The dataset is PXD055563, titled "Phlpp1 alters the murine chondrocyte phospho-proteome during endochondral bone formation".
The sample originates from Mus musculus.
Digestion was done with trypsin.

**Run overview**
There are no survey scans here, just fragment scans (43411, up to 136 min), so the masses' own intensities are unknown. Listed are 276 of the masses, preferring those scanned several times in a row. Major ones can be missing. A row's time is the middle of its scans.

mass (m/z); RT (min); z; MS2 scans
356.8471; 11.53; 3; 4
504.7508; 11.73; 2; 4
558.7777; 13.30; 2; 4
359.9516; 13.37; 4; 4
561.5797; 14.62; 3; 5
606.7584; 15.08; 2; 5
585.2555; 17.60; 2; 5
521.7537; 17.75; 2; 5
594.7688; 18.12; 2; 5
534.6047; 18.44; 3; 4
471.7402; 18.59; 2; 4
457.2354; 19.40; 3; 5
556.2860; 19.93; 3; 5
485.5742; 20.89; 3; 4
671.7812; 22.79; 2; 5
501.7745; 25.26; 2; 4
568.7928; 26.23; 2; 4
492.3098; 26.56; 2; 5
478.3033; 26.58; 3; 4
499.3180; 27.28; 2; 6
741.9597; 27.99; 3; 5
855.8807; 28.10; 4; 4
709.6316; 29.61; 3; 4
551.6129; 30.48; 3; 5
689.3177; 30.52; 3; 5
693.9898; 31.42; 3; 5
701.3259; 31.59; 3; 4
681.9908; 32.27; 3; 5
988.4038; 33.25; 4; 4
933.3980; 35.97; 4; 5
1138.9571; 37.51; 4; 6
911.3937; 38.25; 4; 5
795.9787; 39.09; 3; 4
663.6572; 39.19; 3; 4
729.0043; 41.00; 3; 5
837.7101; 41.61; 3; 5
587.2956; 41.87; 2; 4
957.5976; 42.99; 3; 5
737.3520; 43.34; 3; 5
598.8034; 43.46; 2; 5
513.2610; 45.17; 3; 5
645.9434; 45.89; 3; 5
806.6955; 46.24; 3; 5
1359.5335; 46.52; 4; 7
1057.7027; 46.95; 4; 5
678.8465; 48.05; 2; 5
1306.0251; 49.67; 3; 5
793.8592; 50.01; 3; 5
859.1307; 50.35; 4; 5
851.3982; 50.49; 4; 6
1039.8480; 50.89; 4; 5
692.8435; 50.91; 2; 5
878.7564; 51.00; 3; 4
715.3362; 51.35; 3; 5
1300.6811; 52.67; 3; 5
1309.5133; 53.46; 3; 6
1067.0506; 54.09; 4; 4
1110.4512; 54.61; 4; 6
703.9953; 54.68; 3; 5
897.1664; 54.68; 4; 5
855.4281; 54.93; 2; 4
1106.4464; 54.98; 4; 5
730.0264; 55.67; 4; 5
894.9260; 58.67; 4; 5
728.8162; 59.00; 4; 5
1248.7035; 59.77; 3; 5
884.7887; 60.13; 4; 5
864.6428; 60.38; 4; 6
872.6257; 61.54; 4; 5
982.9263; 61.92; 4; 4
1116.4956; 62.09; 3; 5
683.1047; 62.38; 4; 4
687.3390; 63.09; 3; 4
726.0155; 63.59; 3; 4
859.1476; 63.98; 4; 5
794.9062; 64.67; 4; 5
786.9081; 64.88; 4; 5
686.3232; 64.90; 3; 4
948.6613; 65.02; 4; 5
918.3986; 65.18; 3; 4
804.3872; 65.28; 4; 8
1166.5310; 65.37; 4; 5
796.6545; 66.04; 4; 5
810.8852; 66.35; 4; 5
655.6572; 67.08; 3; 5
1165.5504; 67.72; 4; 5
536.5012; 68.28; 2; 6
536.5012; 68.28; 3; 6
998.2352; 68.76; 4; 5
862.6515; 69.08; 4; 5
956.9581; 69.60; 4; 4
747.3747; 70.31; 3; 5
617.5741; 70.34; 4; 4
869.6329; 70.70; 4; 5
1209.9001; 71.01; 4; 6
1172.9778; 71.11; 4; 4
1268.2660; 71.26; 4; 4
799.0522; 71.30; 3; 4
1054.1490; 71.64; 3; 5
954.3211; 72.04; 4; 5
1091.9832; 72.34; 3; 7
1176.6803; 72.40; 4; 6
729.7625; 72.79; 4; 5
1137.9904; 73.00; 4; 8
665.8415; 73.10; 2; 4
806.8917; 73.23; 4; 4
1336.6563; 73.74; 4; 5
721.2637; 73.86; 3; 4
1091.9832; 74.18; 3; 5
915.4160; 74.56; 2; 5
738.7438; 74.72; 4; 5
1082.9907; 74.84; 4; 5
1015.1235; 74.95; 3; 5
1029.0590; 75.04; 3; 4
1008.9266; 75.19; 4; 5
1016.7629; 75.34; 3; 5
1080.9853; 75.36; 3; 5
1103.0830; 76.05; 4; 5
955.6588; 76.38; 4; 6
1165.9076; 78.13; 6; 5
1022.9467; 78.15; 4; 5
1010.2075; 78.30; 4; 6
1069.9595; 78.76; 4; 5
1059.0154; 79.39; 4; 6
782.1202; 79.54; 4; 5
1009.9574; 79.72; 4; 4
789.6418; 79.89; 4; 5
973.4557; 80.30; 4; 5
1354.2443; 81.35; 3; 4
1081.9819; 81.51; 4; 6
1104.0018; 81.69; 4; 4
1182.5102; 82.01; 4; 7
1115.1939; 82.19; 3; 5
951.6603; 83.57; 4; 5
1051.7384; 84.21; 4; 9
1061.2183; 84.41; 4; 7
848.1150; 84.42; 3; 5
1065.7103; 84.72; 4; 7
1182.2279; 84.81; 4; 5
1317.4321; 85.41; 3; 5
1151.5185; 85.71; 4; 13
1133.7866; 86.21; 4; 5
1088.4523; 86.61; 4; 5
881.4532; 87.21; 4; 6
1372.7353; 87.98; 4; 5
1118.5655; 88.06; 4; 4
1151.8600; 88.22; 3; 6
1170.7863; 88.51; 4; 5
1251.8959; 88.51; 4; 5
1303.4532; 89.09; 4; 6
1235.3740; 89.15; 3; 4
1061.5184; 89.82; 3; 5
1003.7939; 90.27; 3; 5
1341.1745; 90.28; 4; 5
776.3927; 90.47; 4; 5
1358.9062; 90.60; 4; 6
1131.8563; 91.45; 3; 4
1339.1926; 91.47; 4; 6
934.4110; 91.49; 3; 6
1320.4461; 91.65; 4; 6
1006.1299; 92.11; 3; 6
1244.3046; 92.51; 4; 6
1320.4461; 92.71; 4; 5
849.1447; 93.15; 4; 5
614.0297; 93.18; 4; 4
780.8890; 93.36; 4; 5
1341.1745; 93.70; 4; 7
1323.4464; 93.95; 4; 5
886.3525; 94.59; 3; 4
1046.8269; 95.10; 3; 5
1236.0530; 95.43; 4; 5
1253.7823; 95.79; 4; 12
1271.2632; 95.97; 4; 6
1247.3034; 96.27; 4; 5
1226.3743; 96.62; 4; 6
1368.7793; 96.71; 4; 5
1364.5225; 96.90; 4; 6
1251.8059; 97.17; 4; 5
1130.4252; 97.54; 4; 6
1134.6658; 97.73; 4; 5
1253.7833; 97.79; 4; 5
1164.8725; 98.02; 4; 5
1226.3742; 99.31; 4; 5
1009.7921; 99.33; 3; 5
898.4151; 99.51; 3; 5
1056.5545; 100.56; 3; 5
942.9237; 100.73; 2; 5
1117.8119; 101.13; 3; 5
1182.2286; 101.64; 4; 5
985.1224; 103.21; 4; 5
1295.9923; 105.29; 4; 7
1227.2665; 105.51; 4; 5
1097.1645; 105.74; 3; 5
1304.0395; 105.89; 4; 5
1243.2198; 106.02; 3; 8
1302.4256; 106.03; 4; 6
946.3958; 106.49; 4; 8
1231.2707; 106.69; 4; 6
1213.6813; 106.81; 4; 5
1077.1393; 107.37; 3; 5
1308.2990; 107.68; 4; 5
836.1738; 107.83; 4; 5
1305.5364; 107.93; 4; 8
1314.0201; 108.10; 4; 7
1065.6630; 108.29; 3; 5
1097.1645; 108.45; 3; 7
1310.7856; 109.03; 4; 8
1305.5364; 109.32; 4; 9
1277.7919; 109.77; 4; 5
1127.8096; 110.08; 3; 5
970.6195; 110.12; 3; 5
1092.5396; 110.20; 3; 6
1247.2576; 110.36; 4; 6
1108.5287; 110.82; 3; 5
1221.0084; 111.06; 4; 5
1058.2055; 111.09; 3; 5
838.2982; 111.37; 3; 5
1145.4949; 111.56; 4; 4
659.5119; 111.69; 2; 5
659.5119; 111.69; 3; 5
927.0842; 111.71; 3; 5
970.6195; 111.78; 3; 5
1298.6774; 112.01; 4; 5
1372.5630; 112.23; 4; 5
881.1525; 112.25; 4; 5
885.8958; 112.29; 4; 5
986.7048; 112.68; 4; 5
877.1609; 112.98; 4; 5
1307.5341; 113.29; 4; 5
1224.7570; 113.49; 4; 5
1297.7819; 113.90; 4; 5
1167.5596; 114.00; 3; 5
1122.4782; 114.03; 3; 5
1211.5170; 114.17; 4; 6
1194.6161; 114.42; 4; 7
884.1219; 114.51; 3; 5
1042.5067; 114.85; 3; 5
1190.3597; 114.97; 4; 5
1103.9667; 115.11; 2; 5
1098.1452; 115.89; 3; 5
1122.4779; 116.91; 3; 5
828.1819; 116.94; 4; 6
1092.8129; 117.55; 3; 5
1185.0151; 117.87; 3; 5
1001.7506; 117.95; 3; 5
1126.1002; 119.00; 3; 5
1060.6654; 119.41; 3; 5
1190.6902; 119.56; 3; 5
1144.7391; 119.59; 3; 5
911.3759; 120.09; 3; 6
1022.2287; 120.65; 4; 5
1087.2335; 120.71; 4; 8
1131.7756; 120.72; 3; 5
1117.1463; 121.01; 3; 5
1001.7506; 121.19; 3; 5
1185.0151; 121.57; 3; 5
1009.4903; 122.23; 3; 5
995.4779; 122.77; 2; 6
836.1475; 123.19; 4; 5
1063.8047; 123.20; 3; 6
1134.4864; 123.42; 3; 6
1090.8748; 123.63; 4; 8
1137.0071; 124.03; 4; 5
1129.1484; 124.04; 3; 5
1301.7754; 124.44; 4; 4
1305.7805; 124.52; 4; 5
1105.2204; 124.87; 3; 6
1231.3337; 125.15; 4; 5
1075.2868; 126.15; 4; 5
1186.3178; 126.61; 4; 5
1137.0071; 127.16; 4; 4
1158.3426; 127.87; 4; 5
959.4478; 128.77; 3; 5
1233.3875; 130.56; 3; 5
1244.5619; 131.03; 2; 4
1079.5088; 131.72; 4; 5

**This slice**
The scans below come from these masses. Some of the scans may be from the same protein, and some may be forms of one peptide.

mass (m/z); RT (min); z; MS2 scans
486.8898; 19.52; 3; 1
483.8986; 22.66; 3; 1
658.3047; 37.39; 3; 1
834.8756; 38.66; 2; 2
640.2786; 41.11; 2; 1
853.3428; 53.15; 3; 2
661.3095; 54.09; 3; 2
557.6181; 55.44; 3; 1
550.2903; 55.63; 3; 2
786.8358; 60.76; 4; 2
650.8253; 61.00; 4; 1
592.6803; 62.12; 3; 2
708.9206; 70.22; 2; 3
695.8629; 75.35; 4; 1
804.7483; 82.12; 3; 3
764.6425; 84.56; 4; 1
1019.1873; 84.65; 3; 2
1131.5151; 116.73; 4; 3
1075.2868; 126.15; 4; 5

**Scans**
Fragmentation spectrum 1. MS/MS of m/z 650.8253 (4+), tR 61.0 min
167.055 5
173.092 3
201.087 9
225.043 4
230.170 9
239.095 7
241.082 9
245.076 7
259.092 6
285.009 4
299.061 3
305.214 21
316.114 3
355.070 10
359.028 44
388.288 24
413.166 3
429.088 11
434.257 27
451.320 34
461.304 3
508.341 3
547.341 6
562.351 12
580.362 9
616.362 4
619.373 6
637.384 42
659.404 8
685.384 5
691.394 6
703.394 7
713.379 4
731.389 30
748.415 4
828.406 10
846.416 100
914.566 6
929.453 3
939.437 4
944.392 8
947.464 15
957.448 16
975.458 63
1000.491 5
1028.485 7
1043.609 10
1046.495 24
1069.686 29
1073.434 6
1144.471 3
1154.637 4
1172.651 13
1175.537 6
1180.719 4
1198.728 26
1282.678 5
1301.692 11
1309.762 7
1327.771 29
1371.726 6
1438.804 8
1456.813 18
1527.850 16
Ion assignments: int(EA-CO) = 173.092, int(EA) = 201.087, int(EE-H2O) = 241.082, int(DE) = 245.076, int(EE) = 259.092, whole tag = 305.214, int(DEA) = 316.114, b1 = 434.257, y1 = 451.320, b2 = 547.341, y2-H2O = 562.351, y2 = 580.362, b3-H3PO4 = 616.362, y3-H2O = 619.373, y3 = 637.384, int(EEK[TMTpro]) = 691.394, b4-H3PO4 = 731.389, int(EEK[TMTpro]G) = 748.415, b5-H3PO4 = 846.416, b5 = 944.392, b6-H3PO4 = 975.458, b7-H3PO4 = 1046.495, y4 = 1069.686, b6 = 1073.434, b7 = 1144.471, b8-H3PO4 = 1175.537, y5-H2O = 1180.719, y5 = 1198.728, y6-H2O = 1309.762, y6 = 1327.771, y7-H2O = 1438.804, y7 = 1456.813, y8 = 1527.850
Candidate sequences: {"[TMTpro]-EIS[Phospho]DDEAEEEK[TMTpro]GEK[TMTpro]": 0.99}
Source protein: Heat shock protein HSP 90-beta (Hsp90ab1, P11499)

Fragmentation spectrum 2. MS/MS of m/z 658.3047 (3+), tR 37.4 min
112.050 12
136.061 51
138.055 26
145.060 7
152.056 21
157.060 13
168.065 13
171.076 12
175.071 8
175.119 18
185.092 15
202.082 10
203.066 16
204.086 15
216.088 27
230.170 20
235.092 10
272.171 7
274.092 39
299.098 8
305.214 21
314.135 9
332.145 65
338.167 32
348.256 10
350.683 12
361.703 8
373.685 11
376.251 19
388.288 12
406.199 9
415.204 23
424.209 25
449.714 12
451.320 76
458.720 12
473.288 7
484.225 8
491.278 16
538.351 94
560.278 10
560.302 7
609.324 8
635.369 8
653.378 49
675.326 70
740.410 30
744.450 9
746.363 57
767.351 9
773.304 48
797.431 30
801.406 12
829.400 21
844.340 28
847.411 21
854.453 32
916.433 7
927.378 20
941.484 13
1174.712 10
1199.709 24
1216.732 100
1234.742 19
Ion assignments: int(SG) = 145.060, int(SS-H2O) = 157.060, int(SS) = 175.071, int(SGG) = 202.082, int(SD) = 203.066, whole tag = 305.214, a1 = 348.256, y4-H2O²⁺ = 361.703, b1 = 376.251, y1 = 451.320, b2 = 491.278, y2 = 538.351, b3-H3PO4 = 560.302, y3-H2O = 635.369, y3 = 653.378, b4-H3PO4 = 675.326, y4 = 740.410, b5-H3PO4 = 746.363, b4 = 773.304, y5 = 797.431, b5 = 844.340, b6-H3PO4 = 847.411, y6 = 854.453, b6-H2O = 927.378, y7 = 941.484
Candidate sequences: {"[TMTpro]-ADS[Phospho]DATSSGGSDSK[TMTpro]": 0.99}
Source protein: Mediator of RNA polymerase II transcription subunit 26 (Med26, Q7TN02)

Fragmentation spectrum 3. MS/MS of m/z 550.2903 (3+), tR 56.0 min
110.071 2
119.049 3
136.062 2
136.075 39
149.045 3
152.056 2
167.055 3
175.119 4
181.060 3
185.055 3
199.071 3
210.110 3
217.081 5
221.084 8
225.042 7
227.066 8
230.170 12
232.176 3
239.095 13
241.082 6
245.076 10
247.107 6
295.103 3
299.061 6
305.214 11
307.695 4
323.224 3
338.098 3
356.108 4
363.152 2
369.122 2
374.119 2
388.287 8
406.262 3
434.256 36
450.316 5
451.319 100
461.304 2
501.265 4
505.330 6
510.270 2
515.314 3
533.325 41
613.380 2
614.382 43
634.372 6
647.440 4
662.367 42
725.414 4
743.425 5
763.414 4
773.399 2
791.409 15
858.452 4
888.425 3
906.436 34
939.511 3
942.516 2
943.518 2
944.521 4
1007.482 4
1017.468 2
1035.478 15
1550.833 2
Ion assignments: immonium Y = 136.075, int(ED-CO) = 217.081, int(ED-H2O) = 227.066, int(ED) = 245.076, whole tag = 305.214, y2²⁺ = 307.695, int(EED-H2O) = 356.108, int(EED) = 374.119, a1 = 406.262, b1 = 434.256, y1 = 451.319, a2 = 505.330, b2-H2O = 515.314, b2 = 533.325, y2 = 614.382, a3 = 634.372, b3 = 662.367, y3-H2O = 725.414, y3 = 743.425, a4 = 763.414, b4-H2O = 773.399, b4 = 791.409, y4 = 858.452, b5-H2O = 888.425, b5 = 906.436, a6 = 1007.482, b6-H2O = 1017.468, b6 = 1035.478
Candidate sequences: {"[TMTpro]-EVEEDEYK[TMTpro]": 0.99}
Source protein: Endoplasmin (Hsp90b1, P08113)

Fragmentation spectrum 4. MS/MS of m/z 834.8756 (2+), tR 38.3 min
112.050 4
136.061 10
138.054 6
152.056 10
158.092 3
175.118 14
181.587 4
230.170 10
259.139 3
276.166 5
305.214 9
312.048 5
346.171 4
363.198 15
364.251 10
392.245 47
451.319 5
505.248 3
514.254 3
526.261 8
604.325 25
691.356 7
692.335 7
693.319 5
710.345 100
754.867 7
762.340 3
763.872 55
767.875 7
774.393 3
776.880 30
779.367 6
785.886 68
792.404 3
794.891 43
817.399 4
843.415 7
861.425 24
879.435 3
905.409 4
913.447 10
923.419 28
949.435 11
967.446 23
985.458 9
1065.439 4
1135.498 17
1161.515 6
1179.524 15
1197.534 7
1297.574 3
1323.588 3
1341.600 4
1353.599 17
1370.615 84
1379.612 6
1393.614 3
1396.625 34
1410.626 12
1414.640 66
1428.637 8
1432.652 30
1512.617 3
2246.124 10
Ion assignments: y1-NH3 = 158.092, y1 = 175.118, y2-NH3 = 259.139, y2 = 276.166, whole tag = 305.214, y3-NH3 = 346.171, y3 = 363.198, a1 = 364.251, b1 = 392.245, y4 = 526.261, b3 = 604.325, b4 = 691.356, y6-H2O = 692.335, y6-NH3 = 693.319, y6 = 710.345, b5-H2O = 774.393, y7-H3PO4 = 779.367, precursor-H3PO4²⁺ = 785.886, b5 = 792.404, b6-H3PO4 = 861.425, y9-H3PO4 = 967.446, y11-H3PO4 = 1179.524
Candidate sequences: {"[TMTpro]-SPDSTS[Phospho]PSYSTR": 0.99}
Source protein: Trafficking protein particle complex subunit 12 (Trappc12, Q8K2L8)

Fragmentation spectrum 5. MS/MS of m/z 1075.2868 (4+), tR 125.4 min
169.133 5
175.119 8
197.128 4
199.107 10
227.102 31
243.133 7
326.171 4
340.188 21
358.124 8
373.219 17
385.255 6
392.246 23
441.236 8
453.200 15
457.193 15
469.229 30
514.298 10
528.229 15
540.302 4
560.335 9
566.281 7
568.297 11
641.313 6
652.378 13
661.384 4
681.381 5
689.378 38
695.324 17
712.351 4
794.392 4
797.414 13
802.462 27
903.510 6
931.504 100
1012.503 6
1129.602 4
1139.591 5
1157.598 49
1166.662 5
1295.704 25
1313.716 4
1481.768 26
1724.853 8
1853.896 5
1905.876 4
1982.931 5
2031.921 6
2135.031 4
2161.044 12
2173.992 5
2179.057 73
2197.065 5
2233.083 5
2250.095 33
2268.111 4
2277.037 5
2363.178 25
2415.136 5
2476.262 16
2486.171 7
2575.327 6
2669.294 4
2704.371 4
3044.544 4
Ion assignments: int(PV-CO) = 169.133, y1 = 175.119, int(PV) = 197.128, int(PT) = 199.107, int(EP) = 227.102, int(EL) = 243.133, int(PVE) = 326.171, int(LEP) = 340.188, y3 = 373.219, b1 = 392.246, int(EPEP) = 453.200, int(ELEP) = 469.229, b3 = 560.335, int(PEPEL) = 566.281, int(PELEV) = 568.297, y6-H3PO4 = 652.378, a4 = 661.384, int(PELEVL) = 681.381, b4 = 689.378, int(PEPELE) = 695.324, b5 = 802.462, a6 = 903.510, b6 = 931.504, a8 = 1129.602, b8-H2O = 1139.591, b8 = 1157.598, y11-H3PO4 = 1166.662, y12-H3PO4 = 1295.704, y14-H3PO4 = 1481.768, y17-H3PO4 = 1724.853, y18-H3PO4 = 1853.896, y19-H3PO4 = 1982.931, y21-H3PO4 = 2179.057, y22-H3PO4 = 2250.095, y21 = 2277.037, y23-H3PO4 = 2363.178, y25-H3PO4 = 2575.327, y26-H3PO4 = 2704.371
Candidate sequences: {"[TMTpro]-SPAELEPEPELEVLLAPVEEAGDADEGTVTRPLS[Phospho]PTR": 0.98}
Source protein: RelA-associated inhibitor (Ppp1r13l, Q5I1X5)

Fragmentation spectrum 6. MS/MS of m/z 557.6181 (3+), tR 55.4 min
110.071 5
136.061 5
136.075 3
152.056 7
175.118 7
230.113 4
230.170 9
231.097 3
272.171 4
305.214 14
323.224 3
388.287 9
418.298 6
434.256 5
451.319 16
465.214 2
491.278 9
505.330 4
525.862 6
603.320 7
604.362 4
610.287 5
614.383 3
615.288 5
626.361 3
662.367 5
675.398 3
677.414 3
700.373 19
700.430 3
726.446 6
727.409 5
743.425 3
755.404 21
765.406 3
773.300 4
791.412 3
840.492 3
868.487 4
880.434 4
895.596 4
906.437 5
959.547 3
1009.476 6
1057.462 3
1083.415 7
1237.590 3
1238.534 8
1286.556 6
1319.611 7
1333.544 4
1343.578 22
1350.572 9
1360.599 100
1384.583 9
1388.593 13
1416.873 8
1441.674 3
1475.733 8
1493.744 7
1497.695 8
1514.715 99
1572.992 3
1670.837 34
Ion assignments: immonium Y = 136.075, whole tag = 305.214, b1 = 434.256, y1 = 451.319, a2 = 505.330, y7-H2O²⁺ = 610.287, y2 = 614.383, b3 = 662.367, y3 = 765.406, b4 = 791.412, y4 = 880.434, b5 = 906.437, y5 = 1009.476, b6 = 1057.462, y7 = 1237.590, precursor = 1670.837
Candidate sequences: {"[TMTpro]-EVEEDEYK[TMTpro] and a sodium ion in place of a proton (+21.982 Da), position not fixed by the fragments": 0.40, "something else": 0.60}
Source protein: Endoplasmin (Hsp90b1, P08113), if the peptide is right

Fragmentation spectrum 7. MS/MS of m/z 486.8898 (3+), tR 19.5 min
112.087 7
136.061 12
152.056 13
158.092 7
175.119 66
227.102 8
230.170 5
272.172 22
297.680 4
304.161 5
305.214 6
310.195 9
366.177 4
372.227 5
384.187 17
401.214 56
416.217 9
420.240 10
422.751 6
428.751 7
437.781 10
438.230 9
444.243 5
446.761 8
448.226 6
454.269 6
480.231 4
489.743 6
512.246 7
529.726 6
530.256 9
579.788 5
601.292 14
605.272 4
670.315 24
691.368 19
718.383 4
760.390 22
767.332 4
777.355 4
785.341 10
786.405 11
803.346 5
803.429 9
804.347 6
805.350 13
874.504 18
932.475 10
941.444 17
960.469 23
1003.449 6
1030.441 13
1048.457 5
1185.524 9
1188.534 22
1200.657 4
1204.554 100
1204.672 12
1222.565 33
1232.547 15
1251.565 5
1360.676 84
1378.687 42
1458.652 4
Ion assignments: immonium R-NH3 = 112.087, y1-NH3 = 158.092, y1 = 175.119, y2 = 304.161, whole tag = 305.214, y3-NH3 = 384.187, y3 = 401.214, b5-H3PO4²⁺ = 416.217, b1 = 420.240, y4-H2O = 512.246, b6²⁺ = 529.726, y4 = 530.256, y5 = 601.292, y6-H3PO4 = 670.315, b3 = 691.368, b4-H3PO4 = 760.390, y7-H3PO4 = 785.341, y8-H3PO4 = 941.444, b6-H3PO4 = 960.469, precursor = 1458.652
Candidate sequences: {"[TMTpro]-DRDS[Phospho]AEPER": 0.99}
Source protein: Paired amphipathic helix protein Sin3b (Sin3b, Q62141)

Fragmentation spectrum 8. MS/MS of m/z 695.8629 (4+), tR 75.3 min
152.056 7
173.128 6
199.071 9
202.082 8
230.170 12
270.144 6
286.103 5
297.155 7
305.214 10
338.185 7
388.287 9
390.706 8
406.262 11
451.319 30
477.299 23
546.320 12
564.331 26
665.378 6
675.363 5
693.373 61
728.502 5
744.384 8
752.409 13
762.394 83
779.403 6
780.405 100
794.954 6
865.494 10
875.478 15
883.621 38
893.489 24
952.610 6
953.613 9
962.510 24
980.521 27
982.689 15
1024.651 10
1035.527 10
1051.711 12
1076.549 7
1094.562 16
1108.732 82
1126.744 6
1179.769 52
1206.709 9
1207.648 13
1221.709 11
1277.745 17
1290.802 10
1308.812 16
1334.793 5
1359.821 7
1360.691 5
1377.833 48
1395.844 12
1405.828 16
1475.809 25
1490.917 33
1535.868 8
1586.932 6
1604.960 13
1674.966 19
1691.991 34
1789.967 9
Ion assignments: int(SN) = 202.082, whole tag = 305.214, b1 = 406.262, y1 = 451.319, b2 = 477.299, b3-H2O = 546.320, b3 = 564.331, a4 = 665.378, b4-H2O = 675.363, b4 = 693.373, a5 = 752.409, b5-H2O = 762.394, b5 = 780.405, y9-H3PO4²⁺ = 794.954, a6 = 865.494, b6-H2O = 875.478, y2 = 883.621, b6 = 893.489, b7-H2O = 962.510, b7 = 980.521, y3 = 982.689, y13-H2O²⁺ = 1035.527, y4-H3PO4 = 1051.711, b8-H2O = 1076.549, b8 = 1094.562, y5-H3PO4 = 1108.732, y6-H3PO4 = 1179.769, y5 = 1206.709, b9 = 1207.648, y6 = 1277.745, y7-H3PO4 = 1308.812, y8-H3PO4 = 1475.809, y11-H3PO4 = 1789.967
Candidate sequences: {"[TMTpro]-TASESISNLS[Phospho]EAGS[Phospho]VK[TMTpro]K[TMTpro]": 0.99}
Source protein: CAP-Gly domain-containing linker protein 1 (Clip1, Q922J3)

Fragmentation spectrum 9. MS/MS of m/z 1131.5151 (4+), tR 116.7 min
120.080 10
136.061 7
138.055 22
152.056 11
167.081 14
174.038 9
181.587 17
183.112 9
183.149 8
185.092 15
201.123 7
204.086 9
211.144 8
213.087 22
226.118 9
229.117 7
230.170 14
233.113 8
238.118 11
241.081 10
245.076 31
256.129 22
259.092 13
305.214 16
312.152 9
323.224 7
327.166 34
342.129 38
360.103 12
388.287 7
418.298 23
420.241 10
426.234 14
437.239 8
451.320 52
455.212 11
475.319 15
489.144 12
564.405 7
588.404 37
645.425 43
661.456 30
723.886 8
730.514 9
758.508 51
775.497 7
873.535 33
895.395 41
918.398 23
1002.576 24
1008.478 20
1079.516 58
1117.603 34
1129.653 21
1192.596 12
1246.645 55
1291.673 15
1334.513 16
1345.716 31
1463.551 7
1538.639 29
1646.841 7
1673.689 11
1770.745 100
Ion assignments: int(PS-H2O) = 167.081, int(VT-H2O) = 183.112, int(IP-CO) = 183.149, int(PS) = 185.092, int(VT) = 201.123, int(IP) = 211.144, int(PD) = 213.087, int(ID) = 229.117, y2 = 233.113, int(PSA-H2O) = 238.118, int(EE-H2O) = 241.081, int(DE) = 245.076, int(PSA) = 256.129, int(EE) = 259.092, whole tag = 305.214, int(PSAA) = 327.166, int(PDE) = 342.129, int(DED) = 360.103, b1 = 418.298, int(PSAAV) = 426.234, int(EIPP) = 437.239, int(PDEI) = 455.212, b2 = 475.319, int(DEDE) = 489.144, b3 = 588.404, b4 = 645.425, a5 = 730.514, b5 = 758.508, b6 = 873.535, y8-H3PO4 = 918.398, b7 = 1002.576, b8 = 1117.603, b9 = 1246.645, y12-H3PO4 = 1334.513, b10 = 1345.716, y13-H3PO4 = 1463.551, b13 = 1646.841, y15-H3PO4 = 1673.689, y16-H3PO4 = 1770.745
Candidate sequences: {"[TMTpro]-LGLGIDEDEVTAEEPSAAVPDEIPPLEGDEDAS[Phospho]RMEEVD": 0.90}
Source protein: Heat shock protein HSP 90-beta (Hsp90ab1, P11499)

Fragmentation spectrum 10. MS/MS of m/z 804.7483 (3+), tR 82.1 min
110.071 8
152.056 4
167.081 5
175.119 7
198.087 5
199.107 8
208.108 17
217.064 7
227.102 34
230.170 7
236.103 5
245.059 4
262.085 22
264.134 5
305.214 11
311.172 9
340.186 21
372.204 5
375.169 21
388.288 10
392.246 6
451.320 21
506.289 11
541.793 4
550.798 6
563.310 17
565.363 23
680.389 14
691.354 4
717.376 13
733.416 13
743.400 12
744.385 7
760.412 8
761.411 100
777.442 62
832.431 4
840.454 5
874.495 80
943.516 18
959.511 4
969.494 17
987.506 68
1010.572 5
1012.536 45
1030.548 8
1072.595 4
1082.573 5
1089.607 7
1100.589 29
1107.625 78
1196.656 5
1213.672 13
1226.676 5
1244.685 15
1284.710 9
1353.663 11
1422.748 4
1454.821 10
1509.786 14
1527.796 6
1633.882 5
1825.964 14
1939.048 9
Ion assignments: int(PT) = 199.107, int(PE) = 227.102, whole tag = 305.214, int(PEL) = 340.186, b1 = 392.246, y1 = 451.320, b2 = 506.289, b3 = 563.310, y2 = 565.363, y3 = 680.389, a5 = 733.416, b5-H2O = 743.400, b5-NH3 = 744.385, y4-NH3 = 760.412, b5 = 761.411, y4 = 777.442, b6-H2O = 840.454, y5 = 874.495, y6-H3PO4 = 943.516, a7 = 959.511, b7-H2O = 969.494, b7 = 987.506, y7-H3PO4 = 1030.548, a8 = 1072.595, b8-H2O = 1082.573, b8 = 1100.589, b9-NH3 = 1196.656, b9 = 1213.672, b10 = 1284.710
Candidate sequences: {"[TMTpro]-SNGPTPELLASS[Phospho]PPDNK[TMTpro]": 0.95}
Source protein: FERM, ARHGEF and pleckstrin domain-containing protein 1 (Farp1, F8VPU2)

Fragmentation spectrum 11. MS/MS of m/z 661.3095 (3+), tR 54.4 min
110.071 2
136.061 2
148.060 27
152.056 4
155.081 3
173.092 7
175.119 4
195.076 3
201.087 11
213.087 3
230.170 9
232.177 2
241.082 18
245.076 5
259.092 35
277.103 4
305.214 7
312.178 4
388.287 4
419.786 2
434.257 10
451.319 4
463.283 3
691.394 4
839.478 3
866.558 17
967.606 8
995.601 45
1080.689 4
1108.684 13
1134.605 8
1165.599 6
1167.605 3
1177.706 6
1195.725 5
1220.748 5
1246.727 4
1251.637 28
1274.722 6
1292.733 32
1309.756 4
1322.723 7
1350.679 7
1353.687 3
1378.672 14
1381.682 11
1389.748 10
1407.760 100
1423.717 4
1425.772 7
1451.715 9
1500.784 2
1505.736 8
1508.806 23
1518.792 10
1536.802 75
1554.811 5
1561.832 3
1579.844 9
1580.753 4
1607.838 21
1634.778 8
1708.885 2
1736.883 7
Ion assignments: y1 = 148.060, int(EA-CO) = 173.092, int(EA) = 201.087, int(DE) = 245.076, y2-H2O = 259.092, y2 = 277.103, whole tag = 305.214, b1 = 434.257, b2 = 866.558, a3 = 967.606, b3 = 995.601, a4 = 1080.689, b4 = 1108.684, b5-H3PO4 = 1177.706, b6-H3PO4 = 1292.733, b7-H3PO4 = 1407.760, b7 = 1505.736, b8-H3PO4 = 1536.802, b9-H3PO4 = 1607.838, b8 = 1634.778, b10-H3PO4 = 1736.883
Candidate sequences: {"[TMTpro]-EK[TMTpro]EIS[Phospho]DDEAEE": 0.99}
Source protein: Heat shock protein HSP 90-beta (Hsp90ab1, P11499)

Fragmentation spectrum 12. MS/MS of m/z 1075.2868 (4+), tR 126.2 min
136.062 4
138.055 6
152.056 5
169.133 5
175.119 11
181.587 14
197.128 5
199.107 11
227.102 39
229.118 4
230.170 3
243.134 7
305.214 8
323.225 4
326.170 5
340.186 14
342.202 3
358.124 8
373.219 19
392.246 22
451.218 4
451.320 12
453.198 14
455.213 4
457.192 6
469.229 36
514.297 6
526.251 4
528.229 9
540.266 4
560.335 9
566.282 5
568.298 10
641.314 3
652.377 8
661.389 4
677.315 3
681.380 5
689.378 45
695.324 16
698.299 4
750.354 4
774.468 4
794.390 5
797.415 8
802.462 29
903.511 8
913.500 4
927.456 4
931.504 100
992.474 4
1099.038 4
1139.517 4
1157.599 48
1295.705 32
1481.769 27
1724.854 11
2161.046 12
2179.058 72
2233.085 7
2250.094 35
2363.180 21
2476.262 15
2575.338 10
The same precursor as scan 5. The peaks in common include that scan's b1, b3, b4, b5, b6, b8, y1 and y3.
Ion assignments: int(PV-CO) = 169.133, y1 = 175.119, int(PV) = 197.128, int(PT) = 199.107, int(EP) = 227.102, int(EV) = 229.118, int(EL) = 243.134, whole tag = 305.214, int(PVE) = 326.170, int(LEP) = 340.186, int(LEV) = 342.202, y3 = 373.219, b1 = 392.246, int(EPEP) = 453.198, int(PVEE) = 455.213, int(ELEP) = 469.229, int(PVEEA) = 526.251, int(PAELE) = 540.266, b3 = 560.335, int(PEPEL) = 566.282, int(PELEV) = 568.298, y6-H3PO4 = 652.377, int(PELEVL) = 681.380, b4 = 689.378, int(PEPELE) = 695.324, y6 = 750.354, a5 = 774.468, b5 = 802.462, a6 = 903.511, b6-H2O = 913.500, y18-H3PO4²⁺ = 927.456, b6 = 931.504, b8 = 1157.599, y12-H3PO4 = 1295.705, y14-H3PO4 = 1481.769, y17-H3PO4 = 1724.854, y21-H3PO4 = 2179.058, y22-H3PO4 = 2250.094, y23-H3PO4 = 2363.180, y25-H3PO4 = 2575.338
Candidate sequences: {"[TMTpro]-SPAELEPEPELEVLLAPVEEAGDADEGTVTRPLS[Phospho]PTR": 0.90}
Source protein: RelA-associated inhibitor (Ppp1r13l, Q5I1X5)

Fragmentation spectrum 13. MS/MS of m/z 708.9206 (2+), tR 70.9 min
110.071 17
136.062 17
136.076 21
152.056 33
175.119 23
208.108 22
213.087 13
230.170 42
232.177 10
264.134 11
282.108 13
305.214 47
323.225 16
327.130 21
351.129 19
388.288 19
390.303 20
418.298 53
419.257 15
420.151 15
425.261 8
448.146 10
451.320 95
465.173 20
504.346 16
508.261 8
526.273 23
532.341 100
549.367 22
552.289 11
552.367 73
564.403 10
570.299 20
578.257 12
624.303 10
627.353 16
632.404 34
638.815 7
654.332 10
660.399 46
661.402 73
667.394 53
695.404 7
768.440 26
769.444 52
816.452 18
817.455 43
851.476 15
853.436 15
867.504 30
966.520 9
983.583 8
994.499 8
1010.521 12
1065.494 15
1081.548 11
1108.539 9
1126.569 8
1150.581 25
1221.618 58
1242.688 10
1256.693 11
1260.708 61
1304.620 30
Ion assignments: whole tag = 305.214, y1 = 451.320, y2 = 564.403, b5 = 853.436, b6 = 966.520, y6 = 983.583
Candidate sequences: {"[TMTpro]-EFGTNIK[TMTpro]": 0.85, "something else": 0.15}
Source protein: Endoplasmin (Hsp90b1, P08113)

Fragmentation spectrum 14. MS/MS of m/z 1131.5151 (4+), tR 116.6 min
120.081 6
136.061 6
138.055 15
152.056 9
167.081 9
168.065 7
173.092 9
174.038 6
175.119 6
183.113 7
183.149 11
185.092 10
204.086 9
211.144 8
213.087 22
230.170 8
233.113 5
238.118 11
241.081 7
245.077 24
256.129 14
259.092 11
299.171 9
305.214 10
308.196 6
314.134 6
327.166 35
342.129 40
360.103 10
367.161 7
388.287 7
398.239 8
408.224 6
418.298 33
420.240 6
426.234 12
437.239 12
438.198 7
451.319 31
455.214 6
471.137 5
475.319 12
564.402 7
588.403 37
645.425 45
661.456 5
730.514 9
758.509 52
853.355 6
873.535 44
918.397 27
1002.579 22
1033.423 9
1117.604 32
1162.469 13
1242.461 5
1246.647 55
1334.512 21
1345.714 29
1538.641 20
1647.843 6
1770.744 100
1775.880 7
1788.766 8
Same precursor as scan 9 and at about the same time. Shared peaks include that scan's b4, b5, b6, b7, b8, b9, b10 and y2.
Ion assignments: int(PS-H2O) = 167.081, int(TA) = 173.092, int(IP-CO) = 183.149, int(PS) = 185.092, int(IP) = 211.144, int(PD) = 213.087, y2 = 233.113, int(PSA-H2O) = 238.118, int(EE-H2O) = 241.081, int(DE) = 245.077, int(PSA) = 256.129, int(EE) = 259.092, whole tag = 305.214, int(IPP) = 308.196, int(EPS) = 314.134, int(PSAA) = 327.166, int(PDE) = 342.129, int(DED) = 360.103, b1 = 418.298, int(PSAAV) = 426.234, int(EIPP) = 437.239, int(PDEI) = 455.214, b2 = 475.319, b3 = 588.403, b4 = 645.425, a5 = 730.514, b5 = 758.509, b6 = 873.535, y8-H3PO4 = 918.397, b7 = 1002.579, y9-H3PO4 = 1033.423, b8 = 1117.604, y10-H3PO4 = 1162.469, b9 = 1246.647, y12-H3PO4 = 1334.512, b10 = 1345.714, y16-H3PO4 = 1770.744, b14 = 1775.880
Candidate sequences: {"[TMTpro]-LGLGIDEDEVTAEEPSAAVPDEIPPLEGDEDAS[Phospho]RMEEVD": 0.90}
Source protein: Heat shock protein HSP 90-beta (Hsp90ab1, P11499)

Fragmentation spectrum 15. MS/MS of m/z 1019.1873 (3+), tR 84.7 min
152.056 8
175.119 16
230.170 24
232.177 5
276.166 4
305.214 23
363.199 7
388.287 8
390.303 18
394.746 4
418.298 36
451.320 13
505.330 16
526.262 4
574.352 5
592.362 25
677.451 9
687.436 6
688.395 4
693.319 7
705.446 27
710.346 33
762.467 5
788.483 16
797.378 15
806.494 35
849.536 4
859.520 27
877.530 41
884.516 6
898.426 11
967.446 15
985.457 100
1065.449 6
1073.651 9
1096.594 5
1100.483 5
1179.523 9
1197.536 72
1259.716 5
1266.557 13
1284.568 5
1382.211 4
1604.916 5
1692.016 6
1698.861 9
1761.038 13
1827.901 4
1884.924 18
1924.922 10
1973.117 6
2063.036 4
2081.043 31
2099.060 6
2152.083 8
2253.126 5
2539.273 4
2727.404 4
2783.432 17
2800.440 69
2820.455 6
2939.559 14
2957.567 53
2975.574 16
Against scan 4, this peptide measures about 1386.80 Da heavier. Shared peaks include that scan's y1, y2, y3, y4 and y6.
Ion assignments: y1 = 175.119, y2 = 276.166, whole tag = 305.214, y3 = 363.199, a1 = 390.303, b1 = 418.298, b2 = 505.330, y4 = 526.262, b3-H2O = 574.352, b3 = 592.362, a4 = 677.451, b4-H2O = 687.436, y6-NH3 = 693.319, b4 = 705.446, y6 = 710.346, b5-H2O = 788.483, y7 = 797.378, b5 = 806.494, a6 = 849.536, b6-H2O = 859.520, b6 = 877.530, y8 = 898.426, y9-H2O = 967.446, y9 = 985.457, b8 = 1073.651, y10 = 1100.483, y11-H2O = 1179.523, y11 = 1197.536, b10 = 1259.716, y12-H3PO4 = 1266.557, b11 = 1692.016, y13-H3PO4 = 1698.861, b12-H3PO4 = 1761.038, y14-H3PO4 = 1827.901, y15-H3PO4 = 1884.924, b14-H3PO4 = 1973.117, y17-H3PO4 = 2081.043, y18-H3PO4 = 2152.083, y19-H3PO4 = 2253.126
Candidate sequences: {"[TMTpro]-LSSLTAPVGEK[TMTpro]S[Phospho]PDSTSPSYSTR": 0.99}
Source protein: Trafficking protein particle complex subunit 12 (Trappc12, Q8K2L8)

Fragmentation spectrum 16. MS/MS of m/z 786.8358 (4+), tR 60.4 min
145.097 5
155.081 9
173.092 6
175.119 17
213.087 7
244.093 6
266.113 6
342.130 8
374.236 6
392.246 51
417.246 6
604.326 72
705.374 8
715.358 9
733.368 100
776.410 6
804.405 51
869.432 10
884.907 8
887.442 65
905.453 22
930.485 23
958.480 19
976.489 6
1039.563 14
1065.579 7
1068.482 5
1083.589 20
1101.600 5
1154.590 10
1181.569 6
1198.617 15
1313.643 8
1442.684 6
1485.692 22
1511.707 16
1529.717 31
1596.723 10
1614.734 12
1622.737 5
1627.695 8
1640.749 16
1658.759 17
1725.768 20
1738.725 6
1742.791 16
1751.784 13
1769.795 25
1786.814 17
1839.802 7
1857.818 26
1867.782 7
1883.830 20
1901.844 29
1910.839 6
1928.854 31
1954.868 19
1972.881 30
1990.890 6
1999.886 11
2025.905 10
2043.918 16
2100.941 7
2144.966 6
Ion assignments: int(AT-CO) = 145.097, int(AT-H2O) = 155.081, int(AT) = 173.092, y1 = 175.119, int(PD) = 213.087, int(DQ) = 244.093, int(PDE) = 342.130, b1 = 392.246, y3 = 417.246, b3 = 604.326, a4 = 705.374, b4-H2O = 715.358, b4 = 733.368, a5 = 776.410, b5 = 804.405, b6-H2O = 887.442, b6 = 905.453, b7-H2O = 958.480, b7 = 976.489, y9-H3PO4 = 1068.482, y10-H3PO4 = 1181.569, y14-H3PO4 = 1627.695
Candidate sequences: {"[TMTpro]-SPDEATAADQESEDDLS[Phospho]ASRTS[Phospho]LER": 0.20, "[TMTpro]-SPDEATAADQESEDDLSAS[Phospho]RTS[Phospho]LER": 0.15, "[TMTpro]-SPDEATAADQESEDDLS[Phospho]AS[Phospho]RTSLER": 0.10, "[TMTpro]-SPDEATAADQESEDDLSASRT[Phospho]S[Phospho]LER": 0.10, "something else": 0.45}
Source protein: FERM, ARHGEF and pleckstrin domain-containing protein 1 (Farp1, F8VPU2), if the peptide is right

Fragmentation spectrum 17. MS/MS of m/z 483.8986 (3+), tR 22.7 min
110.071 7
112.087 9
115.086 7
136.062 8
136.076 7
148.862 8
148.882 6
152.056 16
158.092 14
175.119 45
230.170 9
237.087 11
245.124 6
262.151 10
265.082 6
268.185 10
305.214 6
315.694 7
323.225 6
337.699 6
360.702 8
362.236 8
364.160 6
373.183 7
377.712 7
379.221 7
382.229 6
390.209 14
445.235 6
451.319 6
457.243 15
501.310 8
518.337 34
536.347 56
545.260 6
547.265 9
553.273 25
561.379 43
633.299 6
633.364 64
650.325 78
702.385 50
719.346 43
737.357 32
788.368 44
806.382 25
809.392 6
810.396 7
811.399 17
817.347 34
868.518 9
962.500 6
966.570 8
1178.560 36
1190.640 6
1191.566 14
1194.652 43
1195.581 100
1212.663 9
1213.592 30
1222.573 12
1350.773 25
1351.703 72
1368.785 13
Ion assignments: immonium R-NH3 = 112.087, immonium Y = 136.076, y1-NH3 = 158.092, y1 = 175.119, y2-NH3 = 245.124, y2 = 262.151, whole tag = 305.214, b1 = 362.236, y3-NH3 = 373.183, y3 = 390.209, b2-NH3 = 501.310, b2 = 518.337, y4 = 553.273, y5-NH3 = 633.299, b3 = 633.364, y5 = 650.325, b4-H3PO4 = 702.385, y6-H3PO4 = 719.346, b6-H3PO4 = 962.500
Candidate sequences: {"[TMTpro]-GRDS[Phospho]PYQSR": 0.99}
Source protein: Serine/arginine-rich splicing factor 9 (Srsf9, Q9D0B0)

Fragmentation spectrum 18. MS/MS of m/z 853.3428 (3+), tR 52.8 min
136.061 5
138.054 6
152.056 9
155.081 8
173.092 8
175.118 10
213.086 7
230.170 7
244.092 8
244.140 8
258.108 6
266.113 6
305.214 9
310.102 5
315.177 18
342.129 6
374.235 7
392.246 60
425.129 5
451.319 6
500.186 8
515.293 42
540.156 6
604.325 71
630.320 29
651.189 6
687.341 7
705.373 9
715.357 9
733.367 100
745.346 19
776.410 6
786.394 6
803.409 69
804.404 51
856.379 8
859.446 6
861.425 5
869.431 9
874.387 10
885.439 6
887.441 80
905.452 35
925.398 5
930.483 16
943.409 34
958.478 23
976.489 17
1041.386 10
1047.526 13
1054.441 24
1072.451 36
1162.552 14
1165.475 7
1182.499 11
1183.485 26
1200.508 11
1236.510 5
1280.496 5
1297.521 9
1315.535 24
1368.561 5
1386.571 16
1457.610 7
Ion assignments: int(AT-H2O) = 155.081, int(AT) = 173.092, y1 = 175.118, int(PD) = 213.086, int(DQ) = 244.092, y2-H3PO4 = 244.140, int(QE) = 258.108, whole tag = 305.214, y3-H3PO4 = 315.177, int(PDE) = 342.129, b1 = 392.246, y4 = 500.186, y5-H3PO4 = 515.293, b3 = 604.325, y6-H3PO4 = 630.320, a4 = 705.373, b4-H2O = 715.357, b4 = 733.367, y7-H3PO4 = 745.346, a5 = 776.410, b5-H2O = 786.394, b5 = 804.404, y8-H3PO4 = 874.387, b6-H2O = 887.441, b6 = 905.452, b7-H2O = 958.478, b7 = 976.489, y9-H3PO4 = 1041.386, b8 = 1047.526, b9 = 1162.552
Candidate sequences: {"[TMTpro]-SPDEATAADQES[Phospho]EDDLSAS[Phospho]R": 0.95}
Source protein: FERM, ARHGEF and pleckstrin domain-containing protein 1 (Farp1, F8VPU2)

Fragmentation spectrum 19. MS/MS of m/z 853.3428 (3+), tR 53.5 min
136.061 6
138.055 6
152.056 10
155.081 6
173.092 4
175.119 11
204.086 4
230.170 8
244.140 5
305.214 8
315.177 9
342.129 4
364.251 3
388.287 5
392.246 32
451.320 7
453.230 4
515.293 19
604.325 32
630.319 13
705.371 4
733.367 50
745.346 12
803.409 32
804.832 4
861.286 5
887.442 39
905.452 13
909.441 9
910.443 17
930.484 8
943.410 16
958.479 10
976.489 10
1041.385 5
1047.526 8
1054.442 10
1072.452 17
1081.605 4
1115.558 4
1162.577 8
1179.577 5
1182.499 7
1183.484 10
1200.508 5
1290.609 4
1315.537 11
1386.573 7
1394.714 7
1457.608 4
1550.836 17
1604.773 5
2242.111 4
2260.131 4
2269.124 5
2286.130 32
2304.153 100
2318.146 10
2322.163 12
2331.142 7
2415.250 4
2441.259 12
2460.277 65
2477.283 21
Same precursor as scan 18. The peaks in common include scan 18's b1, b3, b4, b6, b7, b8 and y1.
Ion assignments: y1 = 175.119, y2-H3PO4 = 244.140, whole tag = 305.214, y3-H3PO4 = 315.177, int(PDE) = 342.129, a1 = 364.251, b1 = 392.246, y5-H3PO4 = 515.293, b3 = 604.325, y6-H3PO4 = 630.319, a4 = 705.371, b4 = 733.367, y7-H3PO4 = 745.346, b6-H2O = 887.442, b6 = 905.452, b7-H2O = 958.479, b7 = 976.489, y9-H3PO4 = 1041.385, b8 = 1047.526, b10 = 1290.609
Candidate sequences: {"[TMTpro]-SPDEATAADQES[Phospho]EDDLSAS[Phospho]R": 0.98}
Source protein: FERM, ARHGEF and pleckstrin domain-containing protein 1 (Farp1, F8VPU2)

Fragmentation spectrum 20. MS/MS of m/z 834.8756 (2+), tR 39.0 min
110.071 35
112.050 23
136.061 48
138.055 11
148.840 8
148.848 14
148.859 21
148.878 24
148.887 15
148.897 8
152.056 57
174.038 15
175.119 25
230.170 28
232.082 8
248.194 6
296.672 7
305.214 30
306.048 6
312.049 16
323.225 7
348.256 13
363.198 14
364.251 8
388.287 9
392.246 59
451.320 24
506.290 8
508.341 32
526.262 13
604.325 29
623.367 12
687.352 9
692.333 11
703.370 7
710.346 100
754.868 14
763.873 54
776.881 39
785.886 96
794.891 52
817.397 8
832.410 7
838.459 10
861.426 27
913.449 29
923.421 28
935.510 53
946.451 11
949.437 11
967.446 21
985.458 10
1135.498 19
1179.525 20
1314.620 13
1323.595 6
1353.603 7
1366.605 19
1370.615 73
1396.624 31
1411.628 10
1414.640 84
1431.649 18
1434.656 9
The same precursor as scan 4. The peaks in common include scan 4's b1, b3, y1, y3, y4 and y6.
Ion assignments: y1 = 175.119, whole tag = 305.214, y3 = 363.198, a1 = 364.251, b1 = 392.246, y4 = 526.262, b3 = 604.325, y6-H2O = 692.333, y6 = 710.346, precursor-H3PO4²⁺ = 785.886, b6-H3PO4 = 861.426, y9-H3PO4 = 967.446, y11-H3PO4 = 1179.525
Candidate sequences: {"[TMTpro]-SPDSTS[Phospho]PSYSTR": 0.65, "[TMTpro]-SPDS[Phospho]TSPSYSTR": 0.20, "[TMTpro]-SPDST[Phospho]SPSYSTR": 0.10}
Source protein: Trafficking protein particle complex subunit 12 (Trappc12, Q8K2L8)

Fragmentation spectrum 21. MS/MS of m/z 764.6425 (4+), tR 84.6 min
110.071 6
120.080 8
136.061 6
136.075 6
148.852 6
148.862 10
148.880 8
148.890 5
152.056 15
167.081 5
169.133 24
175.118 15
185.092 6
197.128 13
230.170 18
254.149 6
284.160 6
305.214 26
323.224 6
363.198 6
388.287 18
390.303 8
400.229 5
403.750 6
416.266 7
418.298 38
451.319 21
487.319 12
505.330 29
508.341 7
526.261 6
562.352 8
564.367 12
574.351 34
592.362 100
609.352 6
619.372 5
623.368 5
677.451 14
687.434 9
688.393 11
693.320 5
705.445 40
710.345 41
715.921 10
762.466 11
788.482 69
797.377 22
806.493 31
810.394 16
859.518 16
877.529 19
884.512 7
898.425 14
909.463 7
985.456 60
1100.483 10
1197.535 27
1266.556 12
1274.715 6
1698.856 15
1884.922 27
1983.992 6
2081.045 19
Same neutral mass as scan 15, in a different charge state and at about the same time. Shared peaks include that scan's y3, y4, y6, y7, y8, y9, y10 and y11.
Ion assignments: immonium Y = 136.075, int(SP-H2O) = 167.081, int(PV-CO) = 169.133, y1 = 175.118, int(SP) = 185.092, int(PV) = 197.128, int(PVG) = 254.149, whole tag = 305.214, y3 = 363.198, a1 = 390.303, b1 = 418.298, b2-H2O = 487.319, b2 = 505.330, y4 = 526.261, int(EK[TMTpro]) = 562.352, a3 = 564.367, b3-H2O = 574.351, b3 = 592.362, int(GEK[TMTpro]) = 619.372, a4 = 677.451, b4-H2O = 687.434, y6-NH3 = 693.320, b4 = 705.445, y6 = 710.345, b5-H2O = 788.482, y7 = 797.377, b5 = 806.493, b6-H2O = 859.518, b6 = 877.529, y8 = 898.425, y9 = 985.456, y10 = 1100.483, y11 = 1197.535, y12-H3PO4 = 1266.556, y13-H3PO4 = 1698.856, y15-H3PO4 = 1884.922, y16-H3PO4 = 1983.992, y17-H3PO4 = 2081.045
Candidate sequences: {"[TMTpro]-LSSLTAPVGEK[TMTpro]S[Phospho]PDSTSPSYSTR": 0.99}
Source protein: Trafficking protein particle complex subunit 12 (Trappc12, Q8K2L8)

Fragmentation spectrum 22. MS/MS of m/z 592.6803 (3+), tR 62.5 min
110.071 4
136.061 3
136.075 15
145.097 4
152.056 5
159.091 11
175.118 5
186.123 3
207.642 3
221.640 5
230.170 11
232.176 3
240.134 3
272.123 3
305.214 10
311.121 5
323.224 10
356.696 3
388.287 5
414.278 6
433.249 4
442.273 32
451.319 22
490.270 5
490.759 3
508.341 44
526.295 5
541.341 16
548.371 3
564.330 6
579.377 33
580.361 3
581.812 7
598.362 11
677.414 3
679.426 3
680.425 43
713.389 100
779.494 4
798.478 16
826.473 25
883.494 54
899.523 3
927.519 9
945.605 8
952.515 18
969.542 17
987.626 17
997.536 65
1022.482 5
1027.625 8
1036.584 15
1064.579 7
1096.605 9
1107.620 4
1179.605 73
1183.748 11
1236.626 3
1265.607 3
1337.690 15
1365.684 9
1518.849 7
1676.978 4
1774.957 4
Ion assignments: immonium H = 110.071, b1²⁺ = 221.640, int(VGD) = 272.123, whole tag = 305.214, a1 = 414.278, b6-H2O²⁺ = 433.249, b1 = 442.273, y1 = 451.319, b7-H2O²⁺ = 490.270, b7-NH3²⁺ = 490.759, y2 = 508.341, b2 = 541.341, y3 = 579.377, b3 = 598.362, y4 = 680.425, b4 = 713.389, y5 = 779.494, a5 = 798.478, b5 = 826.473, b6 = 883.494, a7 = 969.542, b7 = 997.536, b8 = 1096.605
Candidate sequences: {"[TMTpro]-HVGDLGNVTAGK[TMTpro]": 0.99}
Source protein: Superoxide dismutase [Cu-Zn] (Sod1, P08228)

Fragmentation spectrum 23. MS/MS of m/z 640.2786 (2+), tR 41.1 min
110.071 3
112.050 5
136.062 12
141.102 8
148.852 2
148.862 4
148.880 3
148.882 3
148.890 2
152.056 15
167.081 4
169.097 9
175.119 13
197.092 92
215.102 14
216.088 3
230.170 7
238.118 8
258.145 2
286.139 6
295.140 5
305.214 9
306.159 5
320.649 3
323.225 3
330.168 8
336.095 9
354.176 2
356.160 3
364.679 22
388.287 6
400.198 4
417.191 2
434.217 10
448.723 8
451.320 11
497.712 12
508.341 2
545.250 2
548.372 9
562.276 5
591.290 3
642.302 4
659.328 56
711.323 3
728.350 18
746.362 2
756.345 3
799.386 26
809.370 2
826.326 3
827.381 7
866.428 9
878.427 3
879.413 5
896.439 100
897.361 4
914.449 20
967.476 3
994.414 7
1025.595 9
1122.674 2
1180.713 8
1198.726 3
Ion assignments: int(AP-CO) = 141.102, int(AP) = 169.097, y1 = 175.119, b2-H2O = 197.092, b2 = 215.102, a3 = 258.145, b3 = 286.139, y2 = 306.159, y5²⁺ = 330.168, int(PAS[Phospho]) = 336.095, int(PQQ) = 354.176, y6-H3PO4²⁺ = 364.679, y7-H3PO4²⁺ = 400.198, y3-NH3 = 417.191, y3 = 434.217, y8-H3PO4²⁺ = 448.723, y8²⁺ = 497.712, y4-NH3 = 545.250, y4 = 562.276, precursor-H3PO4²⁺ = 591.290, y5-NH3 = 642.302, y5 = 659.328, y6-H3PO4 = 728.350, y7-H3PO4 = 799.386, y6 = 826.326, y8-H3PO4 = 896.439, y7 = 897.361, y9-H3PO4 = 967.476, y8 = 994.414
Candidate sequences: {"[Acetyl]-TAAPAS[Phospho]PQQMR": 0.99}
Source protein: Mediator of RNA polymerase II transcription subunit 26 (Med26, Q7TN02)

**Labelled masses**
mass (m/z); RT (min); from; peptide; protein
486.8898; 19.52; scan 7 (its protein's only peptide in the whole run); [TMTpro]-DRDS[Phospho]AEPER; Sin3b (rests on one peptide)
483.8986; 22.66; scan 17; [TMTpro]-GRDS[Phospho]PYQSR; Srsf9
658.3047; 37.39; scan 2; [TMTpro]-ADS[Phospho]DATSSGGSDSK[TMTpro]; Med26
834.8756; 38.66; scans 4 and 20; [TMTpro]-SPDSTS[Phospho]PSYSTR; Trappc12
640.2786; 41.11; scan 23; [Acetyl]-TAAPAS[Phospho]PQQMR; Med26
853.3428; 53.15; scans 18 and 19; [TMTpro]-SPDEATAADQES[Phospho]EDDLSAS[Phospho]R; Farp1
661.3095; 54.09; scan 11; [TMTpro]-EK[TMTpro]EIS[Phospho]DDEAEE; Hsp90ab1
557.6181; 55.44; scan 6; [TMTpro]-EVEEDEYK[TMTpro] plus a sodium ion in place of a proton (+21.982 Da), site not determined (only a guess); Hsp90b1, if the peptide is right
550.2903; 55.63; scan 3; [TMTpro]-EVEEDEYK[TMTpro]; Hsp90b1
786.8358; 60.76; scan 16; [TMTpro]-SPDEATAADQESEDDLS[Phospho]ASRTS[Phospho]LER (only a guess); Farp1, if the peptide is right
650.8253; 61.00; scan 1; [TMTpro]-EIS[Phospho]DDEAEEEK[TMTpro]GEK[TMTpro]; Hsp90ab1
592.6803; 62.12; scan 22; [TMTpro]-HVGDLGNVTAGK[TMTpro]; Sod1
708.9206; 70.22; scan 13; [TMTpro]-EFGTNIK[TMTpro]; Hsp90b1
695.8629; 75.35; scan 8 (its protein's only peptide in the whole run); [TMTpro]-TASESISNLS[Phospho]EAGS[Phospho]VK[TMTpro]K[TMTpro]; Clip1 (rests on one peptide)
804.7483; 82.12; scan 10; [TMTpro]-SNGPTPELLASS[Phospho]PPDNK[TMTpro]; Farp1
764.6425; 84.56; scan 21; [TMTpro]-LSSLTAPVGEK[TMTpro]S[Phospho]PDSTSPSYSTR; Trappc12
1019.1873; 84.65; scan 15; [TMTpro]-LSSLTAPVGEK[TMTpro]S[Phospho]PDSTSPSYSTR; Trappc12
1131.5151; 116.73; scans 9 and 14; [TMTpro]-LGLGIDEDEVTAEEPSAAVPDEIPPLEGDEDAS[Phospho]RMEEVD; Hsp90ab1
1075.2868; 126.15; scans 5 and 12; [TMTpro]-SPAELEPEPELEVLLAPVEEAGDADEGTVTRPLS[Phospho]PTR; Ppp1r13l

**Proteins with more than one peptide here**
- Scans 1, 9, 11 and 14: 3 peptides of Heat shock protein HSP 90-beta (Hsp90ab1, P11499). These scans cover residues 222-237 and 686-724 of its 724 residues.
- Scans 2 and 23: 2 peptides of Mediator of RNA polymerase II transcription subunit 26 (Med26, Q7TN02). These scans cover residues 2-12 and 367-380 of its 588 residues.
- Scans 3 and 13: 2 peptides of Endoplasmin (Hsp90b1, P08113). These scans cover residues 349-356 and 487-493 of its 802 residues. Scan 6 may belong here too.
- Scans 4, 15, 20 and 21: 2 peptides of Trafficking protein particle complex subunit 12 (Trappc12, Q8K2L8). These scans cover residues 298-320 of its 797 residues.
- Scans 10, 18 and 19: 2 peptides of FERM, ARHGEF and pleckstrin domain-containing protein 1 (Farp1, F8VPU2). These scans cover residues 864-900 of its 1048 residues. Scan 16 may belong here too.